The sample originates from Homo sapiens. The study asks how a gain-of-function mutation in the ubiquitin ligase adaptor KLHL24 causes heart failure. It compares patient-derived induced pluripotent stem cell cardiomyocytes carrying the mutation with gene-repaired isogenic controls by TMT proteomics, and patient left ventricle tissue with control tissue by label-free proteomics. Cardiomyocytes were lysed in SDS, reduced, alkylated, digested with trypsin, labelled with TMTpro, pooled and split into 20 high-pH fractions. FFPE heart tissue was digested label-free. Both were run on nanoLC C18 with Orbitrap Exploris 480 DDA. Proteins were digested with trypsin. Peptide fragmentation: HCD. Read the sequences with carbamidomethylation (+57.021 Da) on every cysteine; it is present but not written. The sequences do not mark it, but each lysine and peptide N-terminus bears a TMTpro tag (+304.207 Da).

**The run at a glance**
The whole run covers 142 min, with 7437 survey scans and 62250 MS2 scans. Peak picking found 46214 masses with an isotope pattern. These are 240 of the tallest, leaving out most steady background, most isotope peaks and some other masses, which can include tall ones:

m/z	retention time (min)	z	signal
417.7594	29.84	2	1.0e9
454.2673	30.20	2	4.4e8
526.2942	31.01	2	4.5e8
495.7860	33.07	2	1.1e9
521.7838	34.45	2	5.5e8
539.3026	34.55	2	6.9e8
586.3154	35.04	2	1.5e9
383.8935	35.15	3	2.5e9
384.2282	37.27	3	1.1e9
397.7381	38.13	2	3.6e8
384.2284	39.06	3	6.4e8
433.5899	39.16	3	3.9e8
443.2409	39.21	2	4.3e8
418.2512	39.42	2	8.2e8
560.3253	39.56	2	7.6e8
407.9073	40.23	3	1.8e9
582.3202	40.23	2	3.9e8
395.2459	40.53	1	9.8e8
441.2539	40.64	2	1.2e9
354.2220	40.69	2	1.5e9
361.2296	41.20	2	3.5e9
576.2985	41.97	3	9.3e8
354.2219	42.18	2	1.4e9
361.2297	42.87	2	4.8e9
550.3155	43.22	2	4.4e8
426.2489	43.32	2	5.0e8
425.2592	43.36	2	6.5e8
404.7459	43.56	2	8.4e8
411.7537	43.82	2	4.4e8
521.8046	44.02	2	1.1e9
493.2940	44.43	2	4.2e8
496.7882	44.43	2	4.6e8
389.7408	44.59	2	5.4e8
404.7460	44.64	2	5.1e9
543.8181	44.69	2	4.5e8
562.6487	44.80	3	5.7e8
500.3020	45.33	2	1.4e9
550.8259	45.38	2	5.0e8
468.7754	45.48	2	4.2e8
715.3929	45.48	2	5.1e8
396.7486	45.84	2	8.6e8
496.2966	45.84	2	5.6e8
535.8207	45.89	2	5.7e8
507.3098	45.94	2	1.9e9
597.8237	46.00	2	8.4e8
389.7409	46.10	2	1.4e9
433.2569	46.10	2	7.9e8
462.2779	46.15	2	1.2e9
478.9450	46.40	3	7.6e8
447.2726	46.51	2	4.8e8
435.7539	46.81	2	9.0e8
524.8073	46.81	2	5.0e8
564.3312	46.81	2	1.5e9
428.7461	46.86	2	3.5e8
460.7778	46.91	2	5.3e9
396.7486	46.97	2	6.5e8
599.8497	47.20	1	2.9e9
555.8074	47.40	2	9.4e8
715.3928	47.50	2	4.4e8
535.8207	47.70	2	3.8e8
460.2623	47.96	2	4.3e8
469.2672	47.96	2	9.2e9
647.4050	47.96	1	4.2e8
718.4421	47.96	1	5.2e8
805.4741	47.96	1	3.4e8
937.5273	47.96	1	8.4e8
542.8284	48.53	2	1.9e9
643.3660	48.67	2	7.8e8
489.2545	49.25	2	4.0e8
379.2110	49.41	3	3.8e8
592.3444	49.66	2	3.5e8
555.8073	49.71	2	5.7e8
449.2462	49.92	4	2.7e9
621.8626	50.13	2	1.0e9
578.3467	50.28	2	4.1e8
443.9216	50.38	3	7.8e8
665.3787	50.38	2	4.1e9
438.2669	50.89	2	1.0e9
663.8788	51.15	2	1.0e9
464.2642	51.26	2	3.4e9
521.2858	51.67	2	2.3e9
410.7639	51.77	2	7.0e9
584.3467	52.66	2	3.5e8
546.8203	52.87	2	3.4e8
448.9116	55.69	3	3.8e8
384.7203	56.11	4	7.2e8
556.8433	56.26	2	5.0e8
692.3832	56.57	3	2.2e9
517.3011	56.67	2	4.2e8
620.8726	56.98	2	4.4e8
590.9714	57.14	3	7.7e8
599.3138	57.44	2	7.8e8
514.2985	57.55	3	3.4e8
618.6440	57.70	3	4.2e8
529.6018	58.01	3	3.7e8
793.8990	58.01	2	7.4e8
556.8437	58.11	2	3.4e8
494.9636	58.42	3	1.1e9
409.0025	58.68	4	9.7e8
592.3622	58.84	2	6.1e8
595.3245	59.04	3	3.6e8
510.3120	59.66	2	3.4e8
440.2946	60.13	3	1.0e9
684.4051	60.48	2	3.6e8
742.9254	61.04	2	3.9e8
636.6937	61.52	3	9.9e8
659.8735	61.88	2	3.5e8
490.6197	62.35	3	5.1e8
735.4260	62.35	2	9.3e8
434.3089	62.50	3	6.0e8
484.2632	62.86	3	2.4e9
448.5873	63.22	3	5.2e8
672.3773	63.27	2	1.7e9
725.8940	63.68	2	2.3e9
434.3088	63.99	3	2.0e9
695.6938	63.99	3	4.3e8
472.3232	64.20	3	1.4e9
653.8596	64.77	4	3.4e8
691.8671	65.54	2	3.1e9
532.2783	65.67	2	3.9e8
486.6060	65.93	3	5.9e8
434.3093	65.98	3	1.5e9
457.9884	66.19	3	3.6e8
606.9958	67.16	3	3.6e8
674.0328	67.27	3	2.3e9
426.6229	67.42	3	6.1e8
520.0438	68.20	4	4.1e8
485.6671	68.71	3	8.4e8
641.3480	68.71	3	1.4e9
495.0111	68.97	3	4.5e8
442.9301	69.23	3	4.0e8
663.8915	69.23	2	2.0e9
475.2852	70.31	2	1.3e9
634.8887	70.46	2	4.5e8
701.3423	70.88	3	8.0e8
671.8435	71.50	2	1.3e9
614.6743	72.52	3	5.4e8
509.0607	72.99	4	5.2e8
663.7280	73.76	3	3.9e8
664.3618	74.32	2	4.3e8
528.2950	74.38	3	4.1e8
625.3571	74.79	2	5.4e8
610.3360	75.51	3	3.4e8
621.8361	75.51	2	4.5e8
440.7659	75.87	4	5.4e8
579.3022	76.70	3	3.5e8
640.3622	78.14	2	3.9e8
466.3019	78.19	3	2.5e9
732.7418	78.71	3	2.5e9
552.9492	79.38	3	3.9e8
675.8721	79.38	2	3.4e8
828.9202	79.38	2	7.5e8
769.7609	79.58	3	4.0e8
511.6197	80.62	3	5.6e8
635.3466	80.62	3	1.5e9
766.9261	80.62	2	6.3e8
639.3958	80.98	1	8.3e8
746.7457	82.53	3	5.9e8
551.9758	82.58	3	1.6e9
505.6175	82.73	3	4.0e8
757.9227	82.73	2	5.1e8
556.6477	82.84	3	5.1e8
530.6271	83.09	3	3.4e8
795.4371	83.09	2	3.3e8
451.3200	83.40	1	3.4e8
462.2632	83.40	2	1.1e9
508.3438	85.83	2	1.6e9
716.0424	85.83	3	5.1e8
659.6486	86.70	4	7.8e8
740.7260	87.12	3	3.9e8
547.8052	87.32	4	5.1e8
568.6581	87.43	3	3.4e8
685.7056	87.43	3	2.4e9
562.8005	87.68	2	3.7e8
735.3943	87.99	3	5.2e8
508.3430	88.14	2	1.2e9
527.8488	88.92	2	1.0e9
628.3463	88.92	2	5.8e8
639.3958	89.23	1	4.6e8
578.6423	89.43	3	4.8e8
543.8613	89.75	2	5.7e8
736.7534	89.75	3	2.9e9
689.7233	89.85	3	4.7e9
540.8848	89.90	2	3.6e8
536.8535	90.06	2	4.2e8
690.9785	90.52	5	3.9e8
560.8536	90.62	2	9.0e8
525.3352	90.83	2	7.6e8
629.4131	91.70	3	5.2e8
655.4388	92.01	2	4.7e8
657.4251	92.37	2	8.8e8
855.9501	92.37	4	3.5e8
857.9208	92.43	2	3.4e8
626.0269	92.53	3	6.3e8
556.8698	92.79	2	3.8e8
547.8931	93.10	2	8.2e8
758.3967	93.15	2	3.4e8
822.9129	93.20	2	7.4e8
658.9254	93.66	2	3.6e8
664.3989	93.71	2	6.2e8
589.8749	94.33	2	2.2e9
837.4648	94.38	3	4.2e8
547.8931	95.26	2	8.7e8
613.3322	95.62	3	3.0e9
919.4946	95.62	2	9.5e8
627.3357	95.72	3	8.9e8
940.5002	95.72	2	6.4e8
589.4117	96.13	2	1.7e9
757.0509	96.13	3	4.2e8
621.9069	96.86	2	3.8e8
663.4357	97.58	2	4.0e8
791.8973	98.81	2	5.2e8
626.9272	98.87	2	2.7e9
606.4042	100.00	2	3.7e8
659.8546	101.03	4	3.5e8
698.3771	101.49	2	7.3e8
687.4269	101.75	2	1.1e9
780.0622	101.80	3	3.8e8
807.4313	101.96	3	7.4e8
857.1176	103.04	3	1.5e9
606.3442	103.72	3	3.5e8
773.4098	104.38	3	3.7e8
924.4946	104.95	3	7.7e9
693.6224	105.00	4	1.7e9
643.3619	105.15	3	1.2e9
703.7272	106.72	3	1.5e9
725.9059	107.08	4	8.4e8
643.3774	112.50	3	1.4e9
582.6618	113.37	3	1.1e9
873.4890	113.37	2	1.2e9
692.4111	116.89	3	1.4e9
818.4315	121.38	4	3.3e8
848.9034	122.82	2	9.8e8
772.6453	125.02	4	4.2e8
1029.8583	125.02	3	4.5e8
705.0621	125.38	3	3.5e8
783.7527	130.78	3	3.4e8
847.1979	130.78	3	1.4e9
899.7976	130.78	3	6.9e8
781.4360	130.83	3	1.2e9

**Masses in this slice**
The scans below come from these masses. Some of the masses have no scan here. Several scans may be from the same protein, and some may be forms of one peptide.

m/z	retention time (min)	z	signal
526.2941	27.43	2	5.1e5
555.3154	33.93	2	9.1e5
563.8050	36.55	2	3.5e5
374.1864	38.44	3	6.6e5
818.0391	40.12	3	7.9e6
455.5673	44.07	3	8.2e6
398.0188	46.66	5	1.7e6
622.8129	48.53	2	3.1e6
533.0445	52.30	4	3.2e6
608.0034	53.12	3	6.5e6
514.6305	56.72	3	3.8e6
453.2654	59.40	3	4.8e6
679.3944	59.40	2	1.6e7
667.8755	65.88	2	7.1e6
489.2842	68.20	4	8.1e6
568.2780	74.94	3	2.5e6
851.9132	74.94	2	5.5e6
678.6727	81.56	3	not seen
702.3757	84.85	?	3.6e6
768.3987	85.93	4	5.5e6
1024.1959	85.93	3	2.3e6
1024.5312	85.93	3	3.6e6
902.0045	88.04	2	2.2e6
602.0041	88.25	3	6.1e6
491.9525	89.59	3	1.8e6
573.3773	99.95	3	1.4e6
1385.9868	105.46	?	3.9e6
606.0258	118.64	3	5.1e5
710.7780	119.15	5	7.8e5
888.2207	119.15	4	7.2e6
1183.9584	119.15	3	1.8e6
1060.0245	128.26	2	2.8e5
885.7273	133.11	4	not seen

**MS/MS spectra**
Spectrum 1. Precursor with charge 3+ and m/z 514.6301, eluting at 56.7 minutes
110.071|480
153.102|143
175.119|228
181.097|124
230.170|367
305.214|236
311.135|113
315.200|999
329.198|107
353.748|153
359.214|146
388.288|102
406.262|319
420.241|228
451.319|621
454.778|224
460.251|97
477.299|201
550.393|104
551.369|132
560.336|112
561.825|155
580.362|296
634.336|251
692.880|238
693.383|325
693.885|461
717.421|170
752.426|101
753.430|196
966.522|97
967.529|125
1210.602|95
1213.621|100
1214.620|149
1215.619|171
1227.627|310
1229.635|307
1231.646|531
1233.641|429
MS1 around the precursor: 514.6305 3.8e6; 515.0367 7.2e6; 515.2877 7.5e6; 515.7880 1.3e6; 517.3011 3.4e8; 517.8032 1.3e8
ID: DVDSDRVK
Certainty: secure
Close rivals: none in contention
Protein: G-protein coupled receptor-associated sorting protein 2 (GPRASP2, Q96D09)
Marked peaks: intact tag (305.214), y3²⁺ (353.748), b1 (420.241), y1 (451.319), y5²⁺ (454.778), y2 (550.393), y7²⁺ (561.825), b3 (634.336)

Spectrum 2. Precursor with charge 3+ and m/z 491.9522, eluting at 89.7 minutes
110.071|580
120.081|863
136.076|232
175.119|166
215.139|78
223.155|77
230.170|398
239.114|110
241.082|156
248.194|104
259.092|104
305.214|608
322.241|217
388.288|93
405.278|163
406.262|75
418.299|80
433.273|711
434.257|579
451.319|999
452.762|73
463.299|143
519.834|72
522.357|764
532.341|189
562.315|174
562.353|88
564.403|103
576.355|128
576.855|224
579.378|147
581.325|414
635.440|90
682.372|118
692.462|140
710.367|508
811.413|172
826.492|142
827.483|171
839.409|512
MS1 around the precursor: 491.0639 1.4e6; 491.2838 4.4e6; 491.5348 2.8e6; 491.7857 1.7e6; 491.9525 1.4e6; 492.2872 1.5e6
ID: EFEELAK
Certainty: secure
Close rivals: none in contention
Protein: G-protein coupled receptor-associated sorting protein 2 (GPRASP2, Q96D09)
Marked peaks: immonium F (120.081), internal-EE-H2O (241.082), internal-EE (259.092), intact tag (305.214), a1 (406.262), b1 (434.257), y1 (451.319), y2 (522.357), b2 (581.325), y3 (635.440), a3 (682.372), b3 (710.367), a4 (811.413), b4 (839.409)

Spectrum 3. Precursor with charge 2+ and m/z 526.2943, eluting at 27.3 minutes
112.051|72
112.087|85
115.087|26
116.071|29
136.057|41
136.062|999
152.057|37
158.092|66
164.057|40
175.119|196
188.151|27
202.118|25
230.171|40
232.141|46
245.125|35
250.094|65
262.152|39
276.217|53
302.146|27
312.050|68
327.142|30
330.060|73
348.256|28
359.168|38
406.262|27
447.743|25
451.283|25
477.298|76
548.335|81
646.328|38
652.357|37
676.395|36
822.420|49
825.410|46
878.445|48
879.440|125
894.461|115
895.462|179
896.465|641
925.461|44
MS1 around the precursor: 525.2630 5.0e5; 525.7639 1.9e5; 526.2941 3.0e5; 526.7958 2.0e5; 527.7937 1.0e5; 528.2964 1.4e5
ID: TAAQNSR
Certainty: secure
Close rivals: none in contention
Protein: HEAT repeat-containing protein 5B (HEATR5B, Q9P2D3)
Marked peaks: immonium R-NH3 (112.087), y1-NH3 (158.092), y1 (175.119), y2-NH3 (245.125), y2 (262.152), y3-NH3 (359.168), b1 (406.262), b2 (477.298), b3 (548.335), y6 (646.328), b4 (676.395)

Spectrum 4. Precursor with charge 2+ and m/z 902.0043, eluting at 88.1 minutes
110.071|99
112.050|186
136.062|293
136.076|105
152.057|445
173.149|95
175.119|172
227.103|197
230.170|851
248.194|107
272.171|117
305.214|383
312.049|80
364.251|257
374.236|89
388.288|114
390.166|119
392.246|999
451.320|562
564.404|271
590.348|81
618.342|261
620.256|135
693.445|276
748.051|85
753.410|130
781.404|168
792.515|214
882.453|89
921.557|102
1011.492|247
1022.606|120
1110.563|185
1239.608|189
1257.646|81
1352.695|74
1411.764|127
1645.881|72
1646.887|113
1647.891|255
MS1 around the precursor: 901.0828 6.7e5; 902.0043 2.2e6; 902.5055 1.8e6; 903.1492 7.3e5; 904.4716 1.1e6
ID: SPEYTEVELK
Certainty: secure
Close rivals: none in contention
Protein: RNA-binding protein 20 (RBM20, Q5T481)
Marked peaks: immonium Y (136.076), internal-PE (227.103), intact tag (305.214), a1 (364.251), internal-PEY (390.166), b1 (392.246), y1 (451.320), y2 (564.404), a3 (590.348), b3 (618.342), internal-PEYTE (620.256), y3 (693.445), a4 (753.410), b4 (781.404), y4 (792.515), b5 (882.453), y5 (921.557), b6 (1011.492), y6 (1022.606), b7 (1110.563), b8 (1239.608), b9 (1352.695), y9 (1411.764)

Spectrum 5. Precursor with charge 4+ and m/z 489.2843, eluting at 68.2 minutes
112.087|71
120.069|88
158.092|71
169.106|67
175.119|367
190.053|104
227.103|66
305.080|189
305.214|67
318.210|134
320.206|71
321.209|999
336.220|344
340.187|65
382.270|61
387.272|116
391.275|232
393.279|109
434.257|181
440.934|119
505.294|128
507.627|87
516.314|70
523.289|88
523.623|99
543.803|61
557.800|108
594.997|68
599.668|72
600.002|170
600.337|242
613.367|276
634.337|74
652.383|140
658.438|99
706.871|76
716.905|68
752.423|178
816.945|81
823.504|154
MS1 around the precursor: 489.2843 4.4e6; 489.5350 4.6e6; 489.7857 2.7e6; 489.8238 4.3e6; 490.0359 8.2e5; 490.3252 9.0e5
ID: EAEANRRPLPELVR
Certainty: secure
Close rivals: none in contention
Protein: Ubiquitin carboxyl-terminal hydrolase 13 (USP13, Q92995)
Marked peaks: immonium R-NH3 (112.087), y1-NH3 (158.092), y1 (175.119), intact tag (305.214), internal-LPE (340.187), y3 (387.272), b1 (434.257), y11³⁺ (440.934), b2 (505.294), y13³⁺ (507.627), y4 (516.314), b11³⁺ (523.289), b11³⁺ 13C (523.623), b7-NH3²⁺ (557.800), y5 (613.367), b3 (634.337), y11-NH3²⁺ (652.383), y12-NH3²⁺ (716.905), y13-NH3²⁺ (752.423), y7 (823.504)

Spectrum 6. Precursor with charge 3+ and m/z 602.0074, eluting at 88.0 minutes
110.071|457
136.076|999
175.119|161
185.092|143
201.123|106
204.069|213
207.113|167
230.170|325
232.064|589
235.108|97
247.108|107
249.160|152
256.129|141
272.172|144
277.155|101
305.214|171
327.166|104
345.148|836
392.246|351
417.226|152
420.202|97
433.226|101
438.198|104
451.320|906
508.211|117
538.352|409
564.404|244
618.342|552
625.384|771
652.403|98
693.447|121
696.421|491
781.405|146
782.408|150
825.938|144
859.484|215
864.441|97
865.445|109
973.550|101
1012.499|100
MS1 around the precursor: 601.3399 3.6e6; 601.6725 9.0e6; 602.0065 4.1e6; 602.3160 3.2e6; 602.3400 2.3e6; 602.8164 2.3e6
ID: SPEYTEVELK with an M+1 precursor
Certainty: secure
Close rivals: none in contention
Protein: RNA-binding protein 20 (RBM20, Q5T481)
Marked peaks: immonium Y (136.076), intact tag (305.214), b1 (392.246), y1 (451.320), y2 (564.404), b3 (618.342), y3 (693.447), b4 (781.405), b4 13C (782.408), b5-H2O (864.441), b5-H2O 13C (865.445)

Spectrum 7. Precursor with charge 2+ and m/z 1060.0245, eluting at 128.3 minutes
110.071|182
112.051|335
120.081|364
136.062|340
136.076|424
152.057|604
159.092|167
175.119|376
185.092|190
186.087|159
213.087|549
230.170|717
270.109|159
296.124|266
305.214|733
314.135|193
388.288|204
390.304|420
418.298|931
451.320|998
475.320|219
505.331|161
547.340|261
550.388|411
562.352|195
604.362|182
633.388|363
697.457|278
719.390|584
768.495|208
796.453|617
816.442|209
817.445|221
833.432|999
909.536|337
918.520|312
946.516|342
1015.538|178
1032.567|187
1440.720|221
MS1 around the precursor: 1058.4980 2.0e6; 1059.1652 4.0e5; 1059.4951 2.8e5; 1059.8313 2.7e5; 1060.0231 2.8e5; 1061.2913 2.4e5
ID: LSGAYLVDDSDPDTSLF
Certainty: probable
Close rivals: none in contention
Protein: Cation-independent mannose-6-phosphate receptor (IGF2R, P11717)
Marked peaks: immonium F (120.081), immonium Y (136.076), internal-PDT-H2O (296.124), intact tag (305.214), internal-PDT (314.135), a1 (390.304), b1 (418.298), b2 (505.331), b3 (562.352), b4 (633.388), b5 (796.453), b6 (909.536), b11 (1440.720)

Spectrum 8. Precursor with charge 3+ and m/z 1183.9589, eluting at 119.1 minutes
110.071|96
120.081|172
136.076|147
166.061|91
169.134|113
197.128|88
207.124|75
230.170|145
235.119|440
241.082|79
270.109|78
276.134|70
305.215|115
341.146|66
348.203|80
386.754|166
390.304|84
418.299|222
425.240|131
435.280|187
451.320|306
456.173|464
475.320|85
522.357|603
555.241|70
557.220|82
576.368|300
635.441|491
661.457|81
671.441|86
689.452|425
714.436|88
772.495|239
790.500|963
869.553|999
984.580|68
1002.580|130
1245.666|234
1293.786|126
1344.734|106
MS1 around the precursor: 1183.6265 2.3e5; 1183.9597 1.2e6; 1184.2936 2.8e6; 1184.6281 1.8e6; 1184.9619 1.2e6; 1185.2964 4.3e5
ID: LGTITPDGADVYSFQEEEPVLDPHLAK
Certainty: secure
Close rivals: none in contention
Protein: Ubiquitin carboxyl-terminal hydrolase 13 (USP13, Q92995)
Marked peaks: immonium H (110.071), immonium F (120.081), immonium Y (136.076), internal-PV-CO (169.134), internal-PV (197.128), internal-PH-CO (207.124), internal-PH (235.119), internal-PDG (270.109), internal-FQ (276.134), intact tag (305.215), internal-PDGA (341.146), internal-PHL (348.203), y4²⁺ (386.754), a1 (390.304), b1 (418.299), internal-PVLD (425.240), y5²⁺ (435.280), y1 (451.320), internal-PDGAD (456.173), b2 (475.320), y2 (522.357), internal-PDGADV (555.241), b3 (576.368), y3 (635.441), a4 (661.457), b4-H2O (671.441), b4 (689.452), y4 (772.495), b5 (790.500), y5 (869.553), y6 (984.580), b7 (1002.580), b10 (1245.666), y9 (1293.786), b11 (1344.734)

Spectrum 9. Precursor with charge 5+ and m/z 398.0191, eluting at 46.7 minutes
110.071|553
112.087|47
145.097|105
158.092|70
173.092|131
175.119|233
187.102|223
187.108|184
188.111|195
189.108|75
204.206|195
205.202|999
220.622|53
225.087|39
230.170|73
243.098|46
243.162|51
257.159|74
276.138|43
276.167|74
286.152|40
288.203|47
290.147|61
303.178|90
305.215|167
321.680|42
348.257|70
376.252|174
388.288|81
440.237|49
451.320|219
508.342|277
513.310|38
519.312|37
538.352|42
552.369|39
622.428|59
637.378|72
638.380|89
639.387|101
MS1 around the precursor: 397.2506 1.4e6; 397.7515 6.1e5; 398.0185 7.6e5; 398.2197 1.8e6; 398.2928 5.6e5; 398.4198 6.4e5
ID: AHELKDDEHQR
Certainty: secure
Close rivals: none in contention
Protein: AFG1-like ATPase (AFG1L, Q8WV93)
Marked peaks: immonium H (110.071), immonium R-NH3 (112.087), y1-NH3 (158.092), y1 (175.119), y3²⁺ (220.622), b2²⁺ (257.159), y4-H2O²⁺ (276.138), y2-NH3 (286.152), y2 (303.178), intact tag (305.215), b3²⁺ (321.680), a1 (348.257), b1 (376.252), y3 (440.237), b2 (513.310)

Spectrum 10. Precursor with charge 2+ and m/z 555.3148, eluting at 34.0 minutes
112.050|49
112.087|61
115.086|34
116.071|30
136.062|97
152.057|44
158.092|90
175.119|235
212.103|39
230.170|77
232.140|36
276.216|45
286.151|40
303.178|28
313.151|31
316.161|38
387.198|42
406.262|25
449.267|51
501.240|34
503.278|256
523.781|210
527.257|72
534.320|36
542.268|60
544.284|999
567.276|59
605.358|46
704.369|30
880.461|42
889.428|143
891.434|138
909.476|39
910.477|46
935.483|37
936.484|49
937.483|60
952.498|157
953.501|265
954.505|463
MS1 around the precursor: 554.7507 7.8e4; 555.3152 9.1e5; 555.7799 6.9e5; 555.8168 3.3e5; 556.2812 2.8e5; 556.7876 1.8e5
ID: TQATTGAR
Certainty: favoured
Close rivals: none in contention
Protein: G-protein coupled receptor-associated sorting protein 2 (GPRASP2, Q96D09), if the peptide is right
Marked peaks: immonium R-NH3 (112.087), y1-NH3 (158.092), y1 (175.119), y3-NH3 (286.151), y3 (303.178), y4-NH3 (387.198), b1 (406.262), b2 (534.320), b3 (605.358), y7 (704.369)

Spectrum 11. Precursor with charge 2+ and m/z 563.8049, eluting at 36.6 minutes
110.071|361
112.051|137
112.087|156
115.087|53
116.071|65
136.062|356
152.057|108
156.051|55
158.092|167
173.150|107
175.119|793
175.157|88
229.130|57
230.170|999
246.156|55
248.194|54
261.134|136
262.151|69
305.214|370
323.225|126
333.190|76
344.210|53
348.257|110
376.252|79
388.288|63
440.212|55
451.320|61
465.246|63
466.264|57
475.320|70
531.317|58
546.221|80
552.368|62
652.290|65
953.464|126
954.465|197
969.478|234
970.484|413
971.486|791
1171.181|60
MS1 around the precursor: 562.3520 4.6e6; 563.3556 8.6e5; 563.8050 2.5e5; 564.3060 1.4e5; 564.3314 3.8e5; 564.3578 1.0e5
ID: AVSSSSER
Certainty: probable
Close rivals: none in contention
Protein: Phosphatidylinositol-3-phosphate phosphatase MTMR1 (MTMR1, Q13613)
Marked peaks: immonium R-NH3 (112.087), y1-NH3 (158.092), y1 (175.119), intact tag (305.214), a1 (348.257), b1 (376.252), b2 (475.320), y6 (652.290)

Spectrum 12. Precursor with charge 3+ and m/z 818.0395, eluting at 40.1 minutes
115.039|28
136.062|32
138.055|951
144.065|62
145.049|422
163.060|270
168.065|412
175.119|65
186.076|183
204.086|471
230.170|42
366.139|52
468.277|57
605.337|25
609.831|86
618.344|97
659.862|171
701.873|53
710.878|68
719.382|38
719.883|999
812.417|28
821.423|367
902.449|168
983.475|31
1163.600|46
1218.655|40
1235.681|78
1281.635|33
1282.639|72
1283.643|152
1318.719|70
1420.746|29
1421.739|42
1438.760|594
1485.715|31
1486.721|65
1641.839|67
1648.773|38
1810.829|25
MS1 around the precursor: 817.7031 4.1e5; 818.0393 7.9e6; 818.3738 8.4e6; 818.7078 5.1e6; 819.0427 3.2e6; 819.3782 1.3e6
ID: YHN(+1216.42)QTLR
Certainty: probable
Close rivals: none in contention
Protein: Cation-independent mannose-6-phosphate receptor (IGF2R, P11717)
Marked peaks: HexNAc fragment (138.055), HexNAc fragment (144.065), HexNAc-2H2O (168.065), y1 (175.119), HexNAc-H2O (186.076), HexNAc (204.086), HexHexNAc (366.139), b1 (468.277), b2 (605.337), Y0²⁺ (618.344), b3 (719.382), Y1²⁺ (719.883), Y2²⁺ (821.423), Y3²⁺ (902.449), Y4²⁺ (983.475), Y0 (1235.681), Y1 (1438.760), Y2 (1641.839)

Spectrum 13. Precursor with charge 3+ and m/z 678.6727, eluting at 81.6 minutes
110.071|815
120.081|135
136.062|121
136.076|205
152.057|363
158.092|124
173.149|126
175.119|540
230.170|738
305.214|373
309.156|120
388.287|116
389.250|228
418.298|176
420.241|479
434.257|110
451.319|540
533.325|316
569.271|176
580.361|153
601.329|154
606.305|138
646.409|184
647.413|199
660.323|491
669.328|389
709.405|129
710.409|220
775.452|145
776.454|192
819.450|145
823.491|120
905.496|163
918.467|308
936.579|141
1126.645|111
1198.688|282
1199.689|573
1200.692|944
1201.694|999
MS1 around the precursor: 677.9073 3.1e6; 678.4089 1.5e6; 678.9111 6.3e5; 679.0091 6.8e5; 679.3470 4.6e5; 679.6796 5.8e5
ID: LGNTECHPEQFLER
Certainty: probable
Close rivals: none in contention
Protein: Protein TASOR (TASOR, Q9UK61)
Marked peaks: immonium H (110.071), immonium F (120.081), y1-NH3 (158.092), y1 (175.119), intact tag (305.214), b1 (418.298), b5 (819.450), y7 (918.467)

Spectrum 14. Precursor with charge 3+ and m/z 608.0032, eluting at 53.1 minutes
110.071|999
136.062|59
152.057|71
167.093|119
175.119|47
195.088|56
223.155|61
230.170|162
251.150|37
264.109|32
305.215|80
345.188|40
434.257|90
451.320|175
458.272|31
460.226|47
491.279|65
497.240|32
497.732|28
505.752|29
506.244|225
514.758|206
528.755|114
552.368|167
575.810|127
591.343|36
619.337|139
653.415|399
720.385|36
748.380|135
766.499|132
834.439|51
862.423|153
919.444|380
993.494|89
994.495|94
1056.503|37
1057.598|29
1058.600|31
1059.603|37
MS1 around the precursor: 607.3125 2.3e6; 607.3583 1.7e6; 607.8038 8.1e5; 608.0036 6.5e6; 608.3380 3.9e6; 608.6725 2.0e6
ID: EGQENGHITTK
Certainty: secure
Close rivals: none in contention
Protein: Cation-independent mannose-6-phosphate receptor (IGF2R, P11717)
Marked peaks: immonium H (110.071), internal-GH-CO (167.093), internal-GH (195.088), internal-HI-CO (223.155), internal-HI (251.150), intact tag (305.215), b1 (434.257), y1 (451.320), b2 (491.279), b7²⁺ (528.755), y2 (552.368), a3 (591.343), b3 (619.337), y3 (653.415), a4 (720.385), b4 (748.380), y4 (766.499), b5 (862.423), b6 (919.444), b7 (1056.503), y7-NH3 (1057.598), y7-NH3 13C (1058.600), y7-NH3 13C2 (1059.603)

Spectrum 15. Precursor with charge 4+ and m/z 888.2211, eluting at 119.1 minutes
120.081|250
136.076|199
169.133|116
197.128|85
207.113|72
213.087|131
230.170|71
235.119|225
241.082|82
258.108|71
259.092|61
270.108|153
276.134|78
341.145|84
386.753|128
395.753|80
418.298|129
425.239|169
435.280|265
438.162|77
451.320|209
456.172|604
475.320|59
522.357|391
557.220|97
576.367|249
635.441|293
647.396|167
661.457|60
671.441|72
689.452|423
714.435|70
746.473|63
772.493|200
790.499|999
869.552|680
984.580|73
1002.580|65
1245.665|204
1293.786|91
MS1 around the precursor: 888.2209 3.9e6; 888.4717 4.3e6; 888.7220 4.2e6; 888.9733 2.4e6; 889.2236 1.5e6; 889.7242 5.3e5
The same neutral mass as scan 8, at another charge and at about the same time. Recurring here: that scan's y2, y3, y4, y4²⁺, y5, y5²⁺, y6 and y9.
ID: LGTITPDGADVYSFQEEEPVLDPHLAK
Certainty: secure
Close rivals: none in contention
Protein: Ubiquitin carboxyl-terminal hydrolase 13 (USP13, Q92995)
Marked peaks: immonium F (120.081), immonium Y (136.076), internal-PV-CO (169.133), internal-PV (197.128), internal-PD (213.087), internal-PH (235.119), internal-EE-H2O (241.082), internal-QE (258.108), internal-EE (259.092), internal-PDG (270.108), internal-FQ (276.134), internal-PDGA (341.145), y4²⁺ (386.753), b1 (418.298), internal-PVLD (425.239), y5²⁺ (435.280), y1 (451.320), internal-PDGAD (456.172), b2 (475.320), y2 (522.357), b3 (576.367), y3 (635.441), y9²⁺ (647.396), a4 (661.457), b4-H2O (671.441), b4 (689.452), y4 (772.493), b5 (790.499), y5 (869.552), y6 (984.580), b7 (1002.580), b10 (1245.665), y9 (1293.786)

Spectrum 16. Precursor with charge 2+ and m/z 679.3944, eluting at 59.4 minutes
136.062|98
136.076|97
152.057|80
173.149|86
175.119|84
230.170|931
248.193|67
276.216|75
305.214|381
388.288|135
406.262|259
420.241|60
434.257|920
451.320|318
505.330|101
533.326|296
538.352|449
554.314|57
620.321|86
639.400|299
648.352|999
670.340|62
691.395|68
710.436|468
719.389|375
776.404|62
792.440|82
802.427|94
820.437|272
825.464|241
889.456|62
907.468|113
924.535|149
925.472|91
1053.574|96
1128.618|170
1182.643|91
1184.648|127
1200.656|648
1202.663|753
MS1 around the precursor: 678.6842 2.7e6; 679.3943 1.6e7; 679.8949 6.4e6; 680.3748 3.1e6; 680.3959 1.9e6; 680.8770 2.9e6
ID: EVDATSK
Certainty: secure
Close rivals: none in contention
Protein: Protein TASOR (TASOR, Q9UK61) (or a close relative)
Marked peaks: intact tag (305.214), a1 (406.262), b1 (434.257), y1 (451.320), a2 (505.330), b2 (533.326), y2 (538.352), y3 (639.400), b3 (648.352), a4 (691.395), y4 (710.436), b4 (719.389), a5 (792.440), b5-H2O (802.427), b5 (820.437), y5 (825.464), b6-H2O (889.456), b6 (907.468), y6 (924.535)

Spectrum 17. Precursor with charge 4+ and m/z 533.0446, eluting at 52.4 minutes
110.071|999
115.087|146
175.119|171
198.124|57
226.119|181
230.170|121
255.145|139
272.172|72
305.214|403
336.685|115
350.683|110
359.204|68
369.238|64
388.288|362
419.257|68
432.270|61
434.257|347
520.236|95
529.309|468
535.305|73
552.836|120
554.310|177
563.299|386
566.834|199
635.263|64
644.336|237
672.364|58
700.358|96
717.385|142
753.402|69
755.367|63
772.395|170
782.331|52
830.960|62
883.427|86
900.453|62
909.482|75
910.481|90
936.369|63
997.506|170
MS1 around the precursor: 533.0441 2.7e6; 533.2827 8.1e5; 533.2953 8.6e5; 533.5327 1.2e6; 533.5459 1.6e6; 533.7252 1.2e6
ID: EEHKPQQN(+0.98)GISPR
Certainty: secure
Close rivals: none in contention
Protein: Ubiquitin carboxyl-terminal hydrolase 13 (USP13, Q92995)
Marked peaks: immonium H (110.071), y1 (175.119), internal-PQ-CO (198.124), internal-PQ (226.119), y2-NH3 (255.145), y2 (272.172), intact tag (305.214), b3²⁺ (350.683), y3 (359.204), b1 (434.257), y5 (529.309), a2 (535.305), b2 (563.299), b4²⁺ (566.834), y6 (644.336), a3 (672.364), b3 (700.358), y7-NH3 (755.367), y7 (772.395), y8-NH3 (883.427), y8 (900.453), y9 (997.506)

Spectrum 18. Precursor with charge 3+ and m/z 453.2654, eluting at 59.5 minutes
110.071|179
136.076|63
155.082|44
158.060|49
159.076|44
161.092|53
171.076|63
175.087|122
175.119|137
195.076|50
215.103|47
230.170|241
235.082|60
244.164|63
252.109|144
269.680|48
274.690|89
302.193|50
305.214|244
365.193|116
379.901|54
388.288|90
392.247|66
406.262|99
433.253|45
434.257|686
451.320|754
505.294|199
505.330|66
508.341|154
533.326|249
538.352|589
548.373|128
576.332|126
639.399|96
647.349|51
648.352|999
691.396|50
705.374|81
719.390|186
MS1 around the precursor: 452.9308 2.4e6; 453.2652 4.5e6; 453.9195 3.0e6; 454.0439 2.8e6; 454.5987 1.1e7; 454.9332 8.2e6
Same neutral mass as scan 16, in a different charge state and at about the same time. Shared peaks include that scan's b1, b2, b3, b4, y1, y2 and y3.
ID: EVDATSK
Certainty: probable
Close rivals: none in contention
Protein: Protein TASOR (TASOR, Q9UK61) (or a close relative)
Marked peaks: internal-VD (215.103), y2²⁺ (269.680), intact tag (305.214), a1 (406.262), b1 (434.257), y1 (451.320), a2 (505.330), b2 (533.326), y2 (538.352), y3 (639.399), b3 (648.352), a4 (691.396), b4 (719.390)

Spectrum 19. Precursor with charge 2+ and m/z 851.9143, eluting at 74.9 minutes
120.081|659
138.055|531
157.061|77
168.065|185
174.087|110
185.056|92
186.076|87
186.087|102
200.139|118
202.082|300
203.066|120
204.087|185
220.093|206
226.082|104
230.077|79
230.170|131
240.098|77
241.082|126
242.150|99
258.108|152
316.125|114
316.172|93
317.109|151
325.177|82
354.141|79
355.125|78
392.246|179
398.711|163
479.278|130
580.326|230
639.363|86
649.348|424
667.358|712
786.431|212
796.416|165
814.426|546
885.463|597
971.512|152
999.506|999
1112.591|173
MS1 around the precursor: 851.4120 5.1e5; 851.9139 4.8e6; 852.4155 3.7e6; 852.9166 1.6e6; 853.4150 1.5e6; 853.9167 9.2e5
ID: SSTSFANIQENSN
Certainty: secure
Close rivals: none in contention
Protein: Osteopetrosis-associated transmembrane protein 1 (OSTM1, Q86WC4)
Marked peaks: immonium F (120.081), internal-AN (186.087), y2-H2O (202.082), y2-NH3 (203.066), y2 (220.093), internal-QE-H2O (240.098), internal-IQ (242.150), internal-QE (258.108), y3-H2O (316.125), y3-NH3 (317.109), b1 (392.246), b2 (479.278), b3 (580.326), a4 (639.363), b4-H2O (649.348), b4 (667.358), a5 (786.431), b5-H2O (796.416), b5 (814.426), b6 (885.463), a7 (971.512), b7 (999.506), b8 (1112.591)

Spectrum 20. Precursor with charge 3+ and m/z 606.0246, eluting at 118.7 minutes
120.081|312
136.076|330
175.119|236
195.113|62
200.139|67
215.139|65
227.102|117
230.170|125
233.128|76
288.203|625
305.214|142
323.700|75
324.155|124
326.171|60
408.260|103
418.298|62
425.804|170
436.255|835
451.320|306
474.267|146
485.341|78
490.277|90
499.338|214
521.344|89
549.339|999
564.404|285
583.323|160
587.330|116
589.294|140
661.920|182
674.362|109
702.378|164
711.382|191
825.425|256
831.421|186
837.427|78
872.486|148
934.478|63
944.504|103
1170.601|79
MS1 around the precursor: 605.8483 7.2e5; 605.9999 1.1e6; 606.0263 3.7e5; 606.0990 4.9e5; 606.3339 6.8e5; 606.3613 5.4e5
ID: MFQNISNIIK
Certainty: secure
Close rivals: none in contention
Protein: G-protein coupled receptor-associated sorting protein 2 (GPRASP2, Q96D09)
Marked peaks: immonium F (120.081), intact tag (305.214), a1 (408.260), b1 (436.255), y1 (451.320), y2 (564.404), b2 (583.323), b3 (711.382), b4 (825.425)
Likely co-fragmented peptide: MLPPEIELDADLR (3+), giving y1 (175.119), y2 (288.203), y4 (474.267), b2 (549.339), y5 (589.294), y6 (702.378), y7 (831.421), b5 (872.486), y8 (944.504), y10 (1170.601)

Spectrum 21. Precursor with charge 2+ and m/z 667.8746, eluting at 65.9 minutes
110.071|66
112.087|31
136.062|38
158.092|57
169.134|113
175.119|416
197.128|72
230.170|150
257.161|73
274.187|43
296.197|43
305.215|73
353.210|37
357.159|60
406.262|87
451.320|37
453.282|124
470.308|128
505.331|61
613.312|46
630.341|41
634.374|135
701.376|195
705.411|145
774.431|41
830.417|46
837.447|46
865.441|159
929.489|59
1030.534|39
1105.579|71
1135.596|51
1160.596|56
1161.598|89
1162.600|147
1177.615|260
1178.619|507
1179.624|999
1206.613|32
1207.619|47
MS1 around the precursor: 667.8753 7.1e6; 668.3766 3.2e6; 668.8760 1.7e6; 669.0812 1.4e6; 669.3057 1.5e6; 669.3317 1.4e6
ID: TVEACPVVR
Certainty: secure
Close rivals: none in contention
Protein: Cation-independent mannose-6-phosphate receptor (IGF2R, P11717)
Marked peaks: immonium R-NH3 (112.087), y1-NH3 (158.092), y1 (175.119), y2-NH3 (257.161), y2 (274.187), internal-PVV (296.197), intact tag (305.215), internal-CPV (357.159), b1 (406.262), y4-NH3 (453.282), y4 (470.308), b2 (505.331), y5-NH3 (613.312), y5 (630.341), b3 (634.374), y6 (701.376), b4 (705.411), y7 (830.417), a5 (837.447), b5 (865.441), y8 (929.489)

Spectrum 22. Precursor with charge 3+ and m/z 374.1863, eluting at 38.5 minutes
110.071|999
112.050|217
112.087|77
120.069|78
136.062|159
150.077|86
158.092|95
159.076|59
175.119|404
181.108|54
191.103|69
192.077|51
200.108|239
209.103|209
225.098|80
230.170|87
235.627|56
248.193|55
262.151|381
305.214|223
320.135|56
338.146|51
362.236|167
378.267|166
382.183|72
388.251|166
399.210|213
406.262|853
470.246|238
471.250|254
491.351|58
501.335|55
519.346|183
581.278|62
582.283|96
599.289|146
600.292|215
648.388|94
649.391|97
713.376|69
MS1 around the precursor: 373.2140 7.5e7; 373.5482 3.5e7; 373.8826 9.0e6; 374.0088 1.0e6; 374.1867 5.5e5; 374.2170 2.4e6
ID: unassigned

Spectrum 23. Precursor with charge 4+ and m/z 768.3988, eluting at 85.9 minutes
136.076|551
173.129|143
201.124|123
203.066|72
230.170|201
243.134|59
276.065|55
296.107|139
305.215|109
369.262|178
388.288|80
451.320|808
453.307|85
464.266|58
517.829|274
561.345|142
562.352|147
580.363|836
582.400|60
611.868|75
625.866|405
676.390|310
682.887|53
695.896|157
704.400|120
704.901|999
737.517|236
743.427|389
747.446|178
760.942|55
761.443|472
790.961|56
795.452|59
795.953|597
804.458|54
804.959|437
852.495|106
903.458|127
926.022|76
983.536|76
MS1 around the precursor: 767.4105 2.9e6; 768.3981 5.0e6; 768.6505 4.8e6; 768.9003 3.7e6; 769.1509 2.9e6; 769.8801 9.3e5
ID: KPAESETGLSLEDSDCYEK
Certainty: secure
Close rivals: none in contention
Protein: RNA-binding protein 20 (RBM20, Q5T481)
Marked peaks: immonium Y (136.076), internal-LS-CO (173.129), internal-LS (201.124), internal-DS (203.066), internal-LE (243.134), internal-DC (276.065), intact tag (305.215), b1²⁺ (369.262), y1 (451.320), b3²⁺ (453.307), b4²⁺ (517.829), b5²⁺ (561.345), y2-H2O (562.352), y2 (580.363), b6²⁺ (625.866), b7²⁺ (676.390), b8-H2O²⁺ (695.896), b8²⁺ (704.901), b1 (737.517), y3 (743.427), b9²⁺ (761.443), b10-H2O²⁺ (795.953), b10²⁺ (804.959), b11-H2O²⁺ (852.495), y4 (903.458), b12²⁺ (926.022), b13²⁺ (983.536)

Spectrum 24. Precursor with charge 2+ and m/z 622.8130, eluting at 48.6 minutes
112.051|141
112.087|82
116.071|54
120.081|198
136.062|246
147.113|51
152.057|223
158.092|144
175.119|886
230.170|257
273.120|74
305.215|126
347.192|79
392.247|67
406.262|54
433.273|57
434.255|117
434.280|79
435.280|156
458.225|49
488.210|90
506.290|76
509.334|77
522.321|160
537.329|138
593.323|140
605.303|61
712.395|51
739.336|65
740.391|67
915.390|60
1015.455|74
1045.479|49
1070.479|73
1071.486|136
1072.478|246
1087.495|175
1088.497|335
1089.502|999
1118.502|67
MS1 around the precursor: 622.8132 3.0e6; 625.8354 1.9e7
ID: SNSFNTDR
Certainty: secure
Close rivals: none in contention
Protein: Protein TASOR (TASOR, Q9UK61)
Marked peaks: immonium R-NH3 (112.087), immonium F (120.081), y1-NH3 (158.092), y1 (175.119), y2-NH3 (273.120), intact tag (305.215), b1 (392.247), y4-NH3 (488.210), b2 (506.290), b3 (593.323), a4 (712.395), y6 (739.336), b4 (740.391)

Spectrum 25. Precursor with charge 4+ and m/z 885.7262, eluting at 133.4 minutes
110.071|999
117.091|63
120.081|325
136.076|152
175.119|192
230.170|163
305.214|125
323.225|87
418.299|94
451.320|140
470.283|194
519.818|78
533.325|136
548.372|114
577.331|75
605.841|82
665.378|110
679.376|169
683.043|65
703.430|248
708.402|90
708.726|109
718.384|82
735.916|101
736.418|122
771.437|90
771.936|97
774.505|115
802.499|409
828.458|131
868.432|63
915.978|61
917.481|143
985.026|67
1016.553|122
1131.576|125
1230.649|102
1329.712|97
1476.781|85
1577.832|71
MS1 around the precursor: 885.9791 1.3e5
ID: IDLGVHVDGFIANVAHTFVVDVAQGTQVTGR
Certainty: secure
Close rivals: none in contention
Protein: Proliferation-associated protein 2G4 (PA2G4, Q9UQ80)
Marked peaks: immonium H (110.071), immonium F (120.081), y1 (175.119), intact tag (305.214), b1 (418.299), b6²⁺ (470.283), b7²⁺ (519.818), b2 (533.325), b8²⁺ (577.331), b9²⁺ (605.841), b10²⁺ (679.376), b4 (703.430), y7 (718.384), b11²⁺ (735.916), b11²⁺ 13C (736.418), b12²⁺ (771.437), b12²⁺ 13C (771.936), a5 (774.505), b5 (802.499), b13²⁺ (828.458), y9 (917.481), y10 (1016.553), y11 (1131.576), y12 (1230.649), y13 (1329.712), y14 (1476.781), y15 (1577.832)

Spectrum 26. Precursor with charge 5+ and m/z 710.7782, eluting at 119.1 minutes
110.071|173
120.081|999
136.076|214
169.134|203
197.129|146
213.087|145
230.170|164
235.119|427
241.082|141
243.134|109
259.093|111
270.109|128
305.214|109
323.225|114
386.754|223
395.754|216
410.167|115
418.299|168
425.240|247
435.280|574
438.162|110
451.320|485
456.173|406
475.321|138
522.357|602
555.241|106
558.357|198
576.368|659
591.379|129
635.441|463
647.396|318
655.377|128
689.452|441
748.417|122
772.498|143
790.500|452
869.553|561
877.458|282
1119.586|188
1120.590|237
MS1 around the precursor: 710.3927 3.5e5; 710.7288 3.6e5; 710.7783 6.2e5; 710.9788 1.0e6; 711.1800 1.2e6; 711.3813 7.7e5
The same neutral mass as scan 8, in a different charge state and at about the same time. The peaks in common include that scan's b5, y1, y2, y3, y4, y4²⁺, y5 and y5²⁺.
ID: LGTITPDGADVYSFQEEEPVLDPHLAK
Certainty: probable
Close rivals: none in contention
Protein: Ubiquitin carboxyl-terminal hydrolase 13 (USP13, Q92995)
Marked peaks: immonium H (110.071), immonium F (120.081), immonium Y (136.076), internal-PV-CO (169.134), internal-PV (197.129), internal-PD (213.087), internal-PH (235.119), internal-EE-H2O (241.082), internal-EE (259.093), internal-PDG (270.109), intact tag (305.214), y4²⁺ (386.754), b1 (418.299), internal-PVLD (425.240), y5²⁺ (435.280), y1 (451.320), internal-PDGAD (456.173), b2 (475.321), y2 (522.357), internal-PDGADV (555.241), b3-H2O (558.357), b3 (576.368), y3 (635.441), y9²⁺ (647.396), b4 (689.452), y4 (772.498), b5 (790.500), y5 (869.553)
Likely co-fragmented peptide: TLNDELEIIEGM(+15.99)K (3+), giving y3 (655.377), b4 (748.417), b5 (877.458), b7 (1119.586)

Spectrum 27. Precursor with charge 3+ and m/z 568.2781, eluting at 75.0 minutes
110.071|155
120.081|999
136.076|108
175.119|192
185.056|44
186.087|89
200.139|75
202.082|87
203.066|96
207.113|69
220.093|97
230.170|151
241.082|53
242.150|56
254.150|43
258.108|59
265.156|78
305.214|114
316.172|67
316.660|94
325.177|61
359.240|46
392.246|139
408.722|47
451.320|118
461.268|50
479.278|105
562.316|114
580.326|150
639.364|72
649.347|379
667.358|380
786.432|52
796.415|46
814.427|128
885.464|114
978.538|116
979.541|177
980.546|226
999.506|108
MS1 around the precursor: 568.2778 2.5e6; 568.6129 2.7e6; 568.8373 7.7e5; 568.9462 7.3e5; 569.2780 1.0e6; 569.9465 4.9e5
Same neutral mass as scan 19, in a different charge state and at about the same time. Shared peaks include that scan's b1, b2, b3, b4, b5, b6, b7 and y2.
ID: SSTSFANIQENSN
Certainty: secure
Close rivals: none in contention
Protein: Osteopetrosis-associated transmembrane protein 1 (OSTM1, Q86WC4)
Marked peaks: immonium F (120.081), internal-AN (186.087), y2-H2O (202.082), y2-NH3 (203.066), y2 (220.093), internal-IQ (242.150), internal-QE (258.108), intact tag (305.214), b1 (392.246), b2-H2O (461.268), b2 (479.278), b3-H2O (562.316), b3 (580.326), a4 (639.364), b4-H2O (649.347), b4 (667.358), a5 (786.432), b5-H2O (796.415), b5 (814.427), b6 (885.464), b7 (999.506)

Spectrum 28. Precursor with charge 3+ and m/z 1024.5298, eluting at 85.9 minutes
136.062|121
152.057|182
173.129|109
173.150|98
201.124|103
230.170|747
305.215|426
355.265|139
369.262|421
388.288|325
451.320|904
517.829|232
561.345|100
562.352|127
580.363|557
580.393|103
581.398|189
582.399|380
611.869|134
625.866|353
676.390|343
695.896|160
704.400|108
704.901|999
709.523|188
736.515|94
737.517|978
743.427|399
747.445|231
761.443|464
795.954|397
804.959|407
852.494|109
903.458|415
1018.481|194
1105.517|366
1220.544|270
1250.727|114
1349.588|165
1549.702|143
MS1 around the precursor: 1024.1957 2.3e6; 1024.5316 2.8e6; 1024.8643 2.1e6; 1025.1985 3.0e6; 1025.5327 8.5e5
ID: KPAESETGLSLEDSDCYEK with an M+1 precursor
Certainty: secure
Close rivals: none in contention
Protein: RNA-binding protein 20 (RBM20, Q5T481)
Marked peaks: internal-LS-CO (173.129), internal-LS (201.124), intact tag (305.215), b1²⁺ (369.262), y1 (451.320), b4²⁺ (517.829), b5²⁺ (561.345), y2-H2O (562.352), y2 (580.363), b6²⁺ (625.866), b7²⁺ (676.390), b8-H2O²⁺ (695.896), b8²⁺ (704.901), a1 (709.523), b1 (737.517), y3 (743.427), b9²⁺ (761.443), b10-H2O²⁺ (795.954), b10²⁺ (804.959), b11-H2O²⁺ (852.494), y4 (903.458), y5 (1018.481), y6 (1105.517), y7 (1220.544), b6 (1250.727), y8 (1349.588), y10 (1549.702)

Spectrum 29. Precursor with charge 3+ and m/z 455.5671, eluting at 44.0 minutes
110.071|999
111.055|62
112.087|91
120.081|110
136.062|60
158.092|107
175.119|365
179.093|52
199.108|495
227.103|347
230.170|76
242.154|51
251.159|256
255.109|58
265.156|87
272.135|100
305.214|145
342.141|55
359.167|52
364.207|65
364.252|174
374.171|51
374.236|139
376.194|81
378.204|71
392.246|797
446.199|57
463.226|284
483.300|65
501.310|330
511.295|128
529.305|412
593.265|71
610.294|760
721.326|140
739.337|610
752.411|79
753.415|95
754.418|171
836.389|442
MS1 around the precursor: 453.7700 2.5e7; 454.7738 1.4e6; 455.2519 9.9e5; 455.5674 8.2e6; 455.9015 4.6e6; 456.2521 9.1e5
ID: SHPEFSSNR
Certainty: secure
Close rivals: none in contention
Protein: Ubiquitin carboxyl-terminal hydrolase 13 (USP13, Q92995)
Marked peaks: immonium H (110.071), immonium R-NH3 (112.087), immonium F (120.081), y1-NH3 (158.092), y1 (175.119), internal-PE-CO (199.108), internal-PE (227.103), b2²⁺ (265.156), y2-NH3 (272.135), intact tag (305.214), y3-NH3 (359.167), a1 (364.252), internal-PEF (374.171), y3 (376.194), b4²⁺ (378.204), b1 (392.246), y4-NH3 (446.199), y4 (463.226), a2 (501.310), b2-H2O (511.295), b2 (529.305), y5-NH3 (593.265), y5 (610.294), y6-H2O (721.326), y6 (739.337), y7 (836.389)

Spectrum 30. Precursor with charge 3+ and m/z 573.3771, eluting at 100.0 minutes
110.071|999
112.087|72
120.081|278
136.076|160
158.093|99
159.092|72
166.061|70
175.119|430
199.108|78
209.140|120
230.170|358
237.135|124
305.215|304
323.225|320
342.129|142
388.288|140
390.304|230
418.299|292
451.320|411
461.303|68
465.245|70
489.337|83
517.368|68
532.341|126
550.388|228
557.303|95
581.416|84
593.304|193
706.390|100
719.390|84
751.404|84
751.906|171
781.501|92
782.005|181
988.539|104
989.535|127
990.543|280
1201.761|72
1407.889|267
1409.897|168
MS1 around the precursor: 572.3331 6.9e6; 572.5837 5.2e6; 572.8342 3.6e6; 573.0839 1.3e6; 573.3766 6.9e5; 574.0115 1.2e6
ID: LVLVKPLGDR
Certainty: probable
Close rivals: none in contention
Protein: Protein TASOR (TASOR, Q9UK61)
Marked peaks: immonium R-NH3 (112.087), y1-NH3 (158.093), y1 (175.119), intact tag (305.215), a1 (390.304), b1 (418.299), b2 (517.368), y5 (557.303), b5²⁺ (581.416), y8 (1201.761)

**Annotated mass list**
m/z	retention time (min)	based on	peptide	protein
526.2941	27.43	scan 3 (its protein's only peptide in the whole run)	TAAQNSR	HEATR5B (rests on one peptide)
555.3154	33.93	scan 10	TQATTGAR (uncertain)	GPRASP2, if the peptide is right
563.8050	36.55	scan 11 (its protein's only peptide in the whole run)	AVSSSSER	MTMR1 (rests on one peptide)
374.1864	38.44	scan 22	no label	-
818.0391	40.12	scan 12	YHN(+1216.42)QTLR	IGF2R
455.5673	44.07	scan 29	SHPEFSSNR	USP13
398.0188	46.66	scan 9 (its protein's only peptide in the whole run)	AHELKDDEHQR	AFG1L (rests on one peptide)
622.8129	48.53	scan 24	SNSFNTDR	TASOR
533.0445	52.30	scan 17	EEHKPQQN(+0.98)GISPR	USP13
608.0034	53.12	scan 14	EGQENGHITTK	IGF2R
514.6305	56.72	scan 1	DVDSDRVK	GPRASP2
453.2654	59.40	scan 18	EVDATSK	TASOR (or a close relative)
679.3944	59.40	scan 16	EVDATSK	TASOR (or a close relative)
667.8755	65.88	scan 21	TVEACPVVR	IGF2R
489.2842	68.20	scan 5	EAEANRRPLPELVR	USP13
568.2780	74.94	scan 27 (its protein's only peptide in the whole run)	SSTSFANIQENSN	OSTM1 (rests on one peptide)
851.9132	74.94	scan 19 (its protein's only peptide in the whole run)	SSTSFANIQENSN	OSTM1 (rests on one peptide)
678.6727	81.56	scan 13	LGNTECHPEQFLER	TASOR
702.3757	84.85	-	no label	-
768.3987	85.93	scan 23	KPAESETGLSLEDSDCYEK	RBM20
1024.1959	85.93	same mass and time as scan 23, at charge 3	KPAESETGLSLEDSDCYEK	RBM20
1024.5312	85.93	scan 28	KPAESETGLSLEDSDCYEK with an M+1 precursor	RBM20
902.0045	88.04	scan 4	SPEYTEVELK	RBM20
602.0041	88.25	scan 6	SPEYTEVELK with an M+1 precursor	RBM20
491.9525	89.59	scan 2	EFEELAK	GPRASP2
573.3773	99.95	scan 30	LVLVKPLGDR	TASOR
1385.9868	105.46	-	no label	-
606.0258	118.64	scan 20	MFQNISNIIK	GPRASP2
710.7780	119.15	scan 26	LGTITPDGADVYSFQEEEPVLDPHLAK	USP13
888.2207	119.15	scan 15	LGTITPDGADVYSFQEEEPVLDPHLAK	USP13
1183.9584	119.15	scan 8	LGTITPDGADVYSFQEEEPVLDPHLAK	USP13
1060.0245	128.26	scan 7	LSGAYLVDDSDPDTSLF	IGF2R
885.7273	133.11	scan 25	IDLGVHVDGFIANVAHTFVVDVAQGTQVTGR	PA2G4

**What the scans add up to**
- Scans 1, 2 and 20: 3 peptides of G-protein coupled receptor-associated sorting protein 2 (GPRASP2, Q96D09). These scans cover residues 369-376, 783-792 and 814-820 of its 838 residues. Scan 10 may belong here too.
- Scans 4, 6, 23 and 28: 2 peptides of RNA-binding protein 20 (RBM20, Q5T481). These scans cover residues 1009-1027 and 1120-1129 of its 1227 residues.
- Scans 5, 8, 15, 17, 26 and 29: 4 peptides of Ubiquitin carboxyl-terminal hydrolase 13 (USP13, Q92995). These scans cover residues 260-286, 415-427, 436-444 and 523-536 of its 863 residues.
- Scans 7, 12, 14 and 21: 4 peptides of Cation-independent mannose-6-phosphate receptor (IGF2R, P11717). These scans cover residues 192-208, 398-404, 1213-1221 and 2384-2394 of its 2491 residues.
- Scans 13, 16, 18, 24 and 30: 4 peptides of Protein TASOR (TASOR, Q9UK61). These scans cover residues 342-349, 456-465, 847-853 and 1255-1268 of its 1670 residues. 1 of the peptides could also come from a close relative.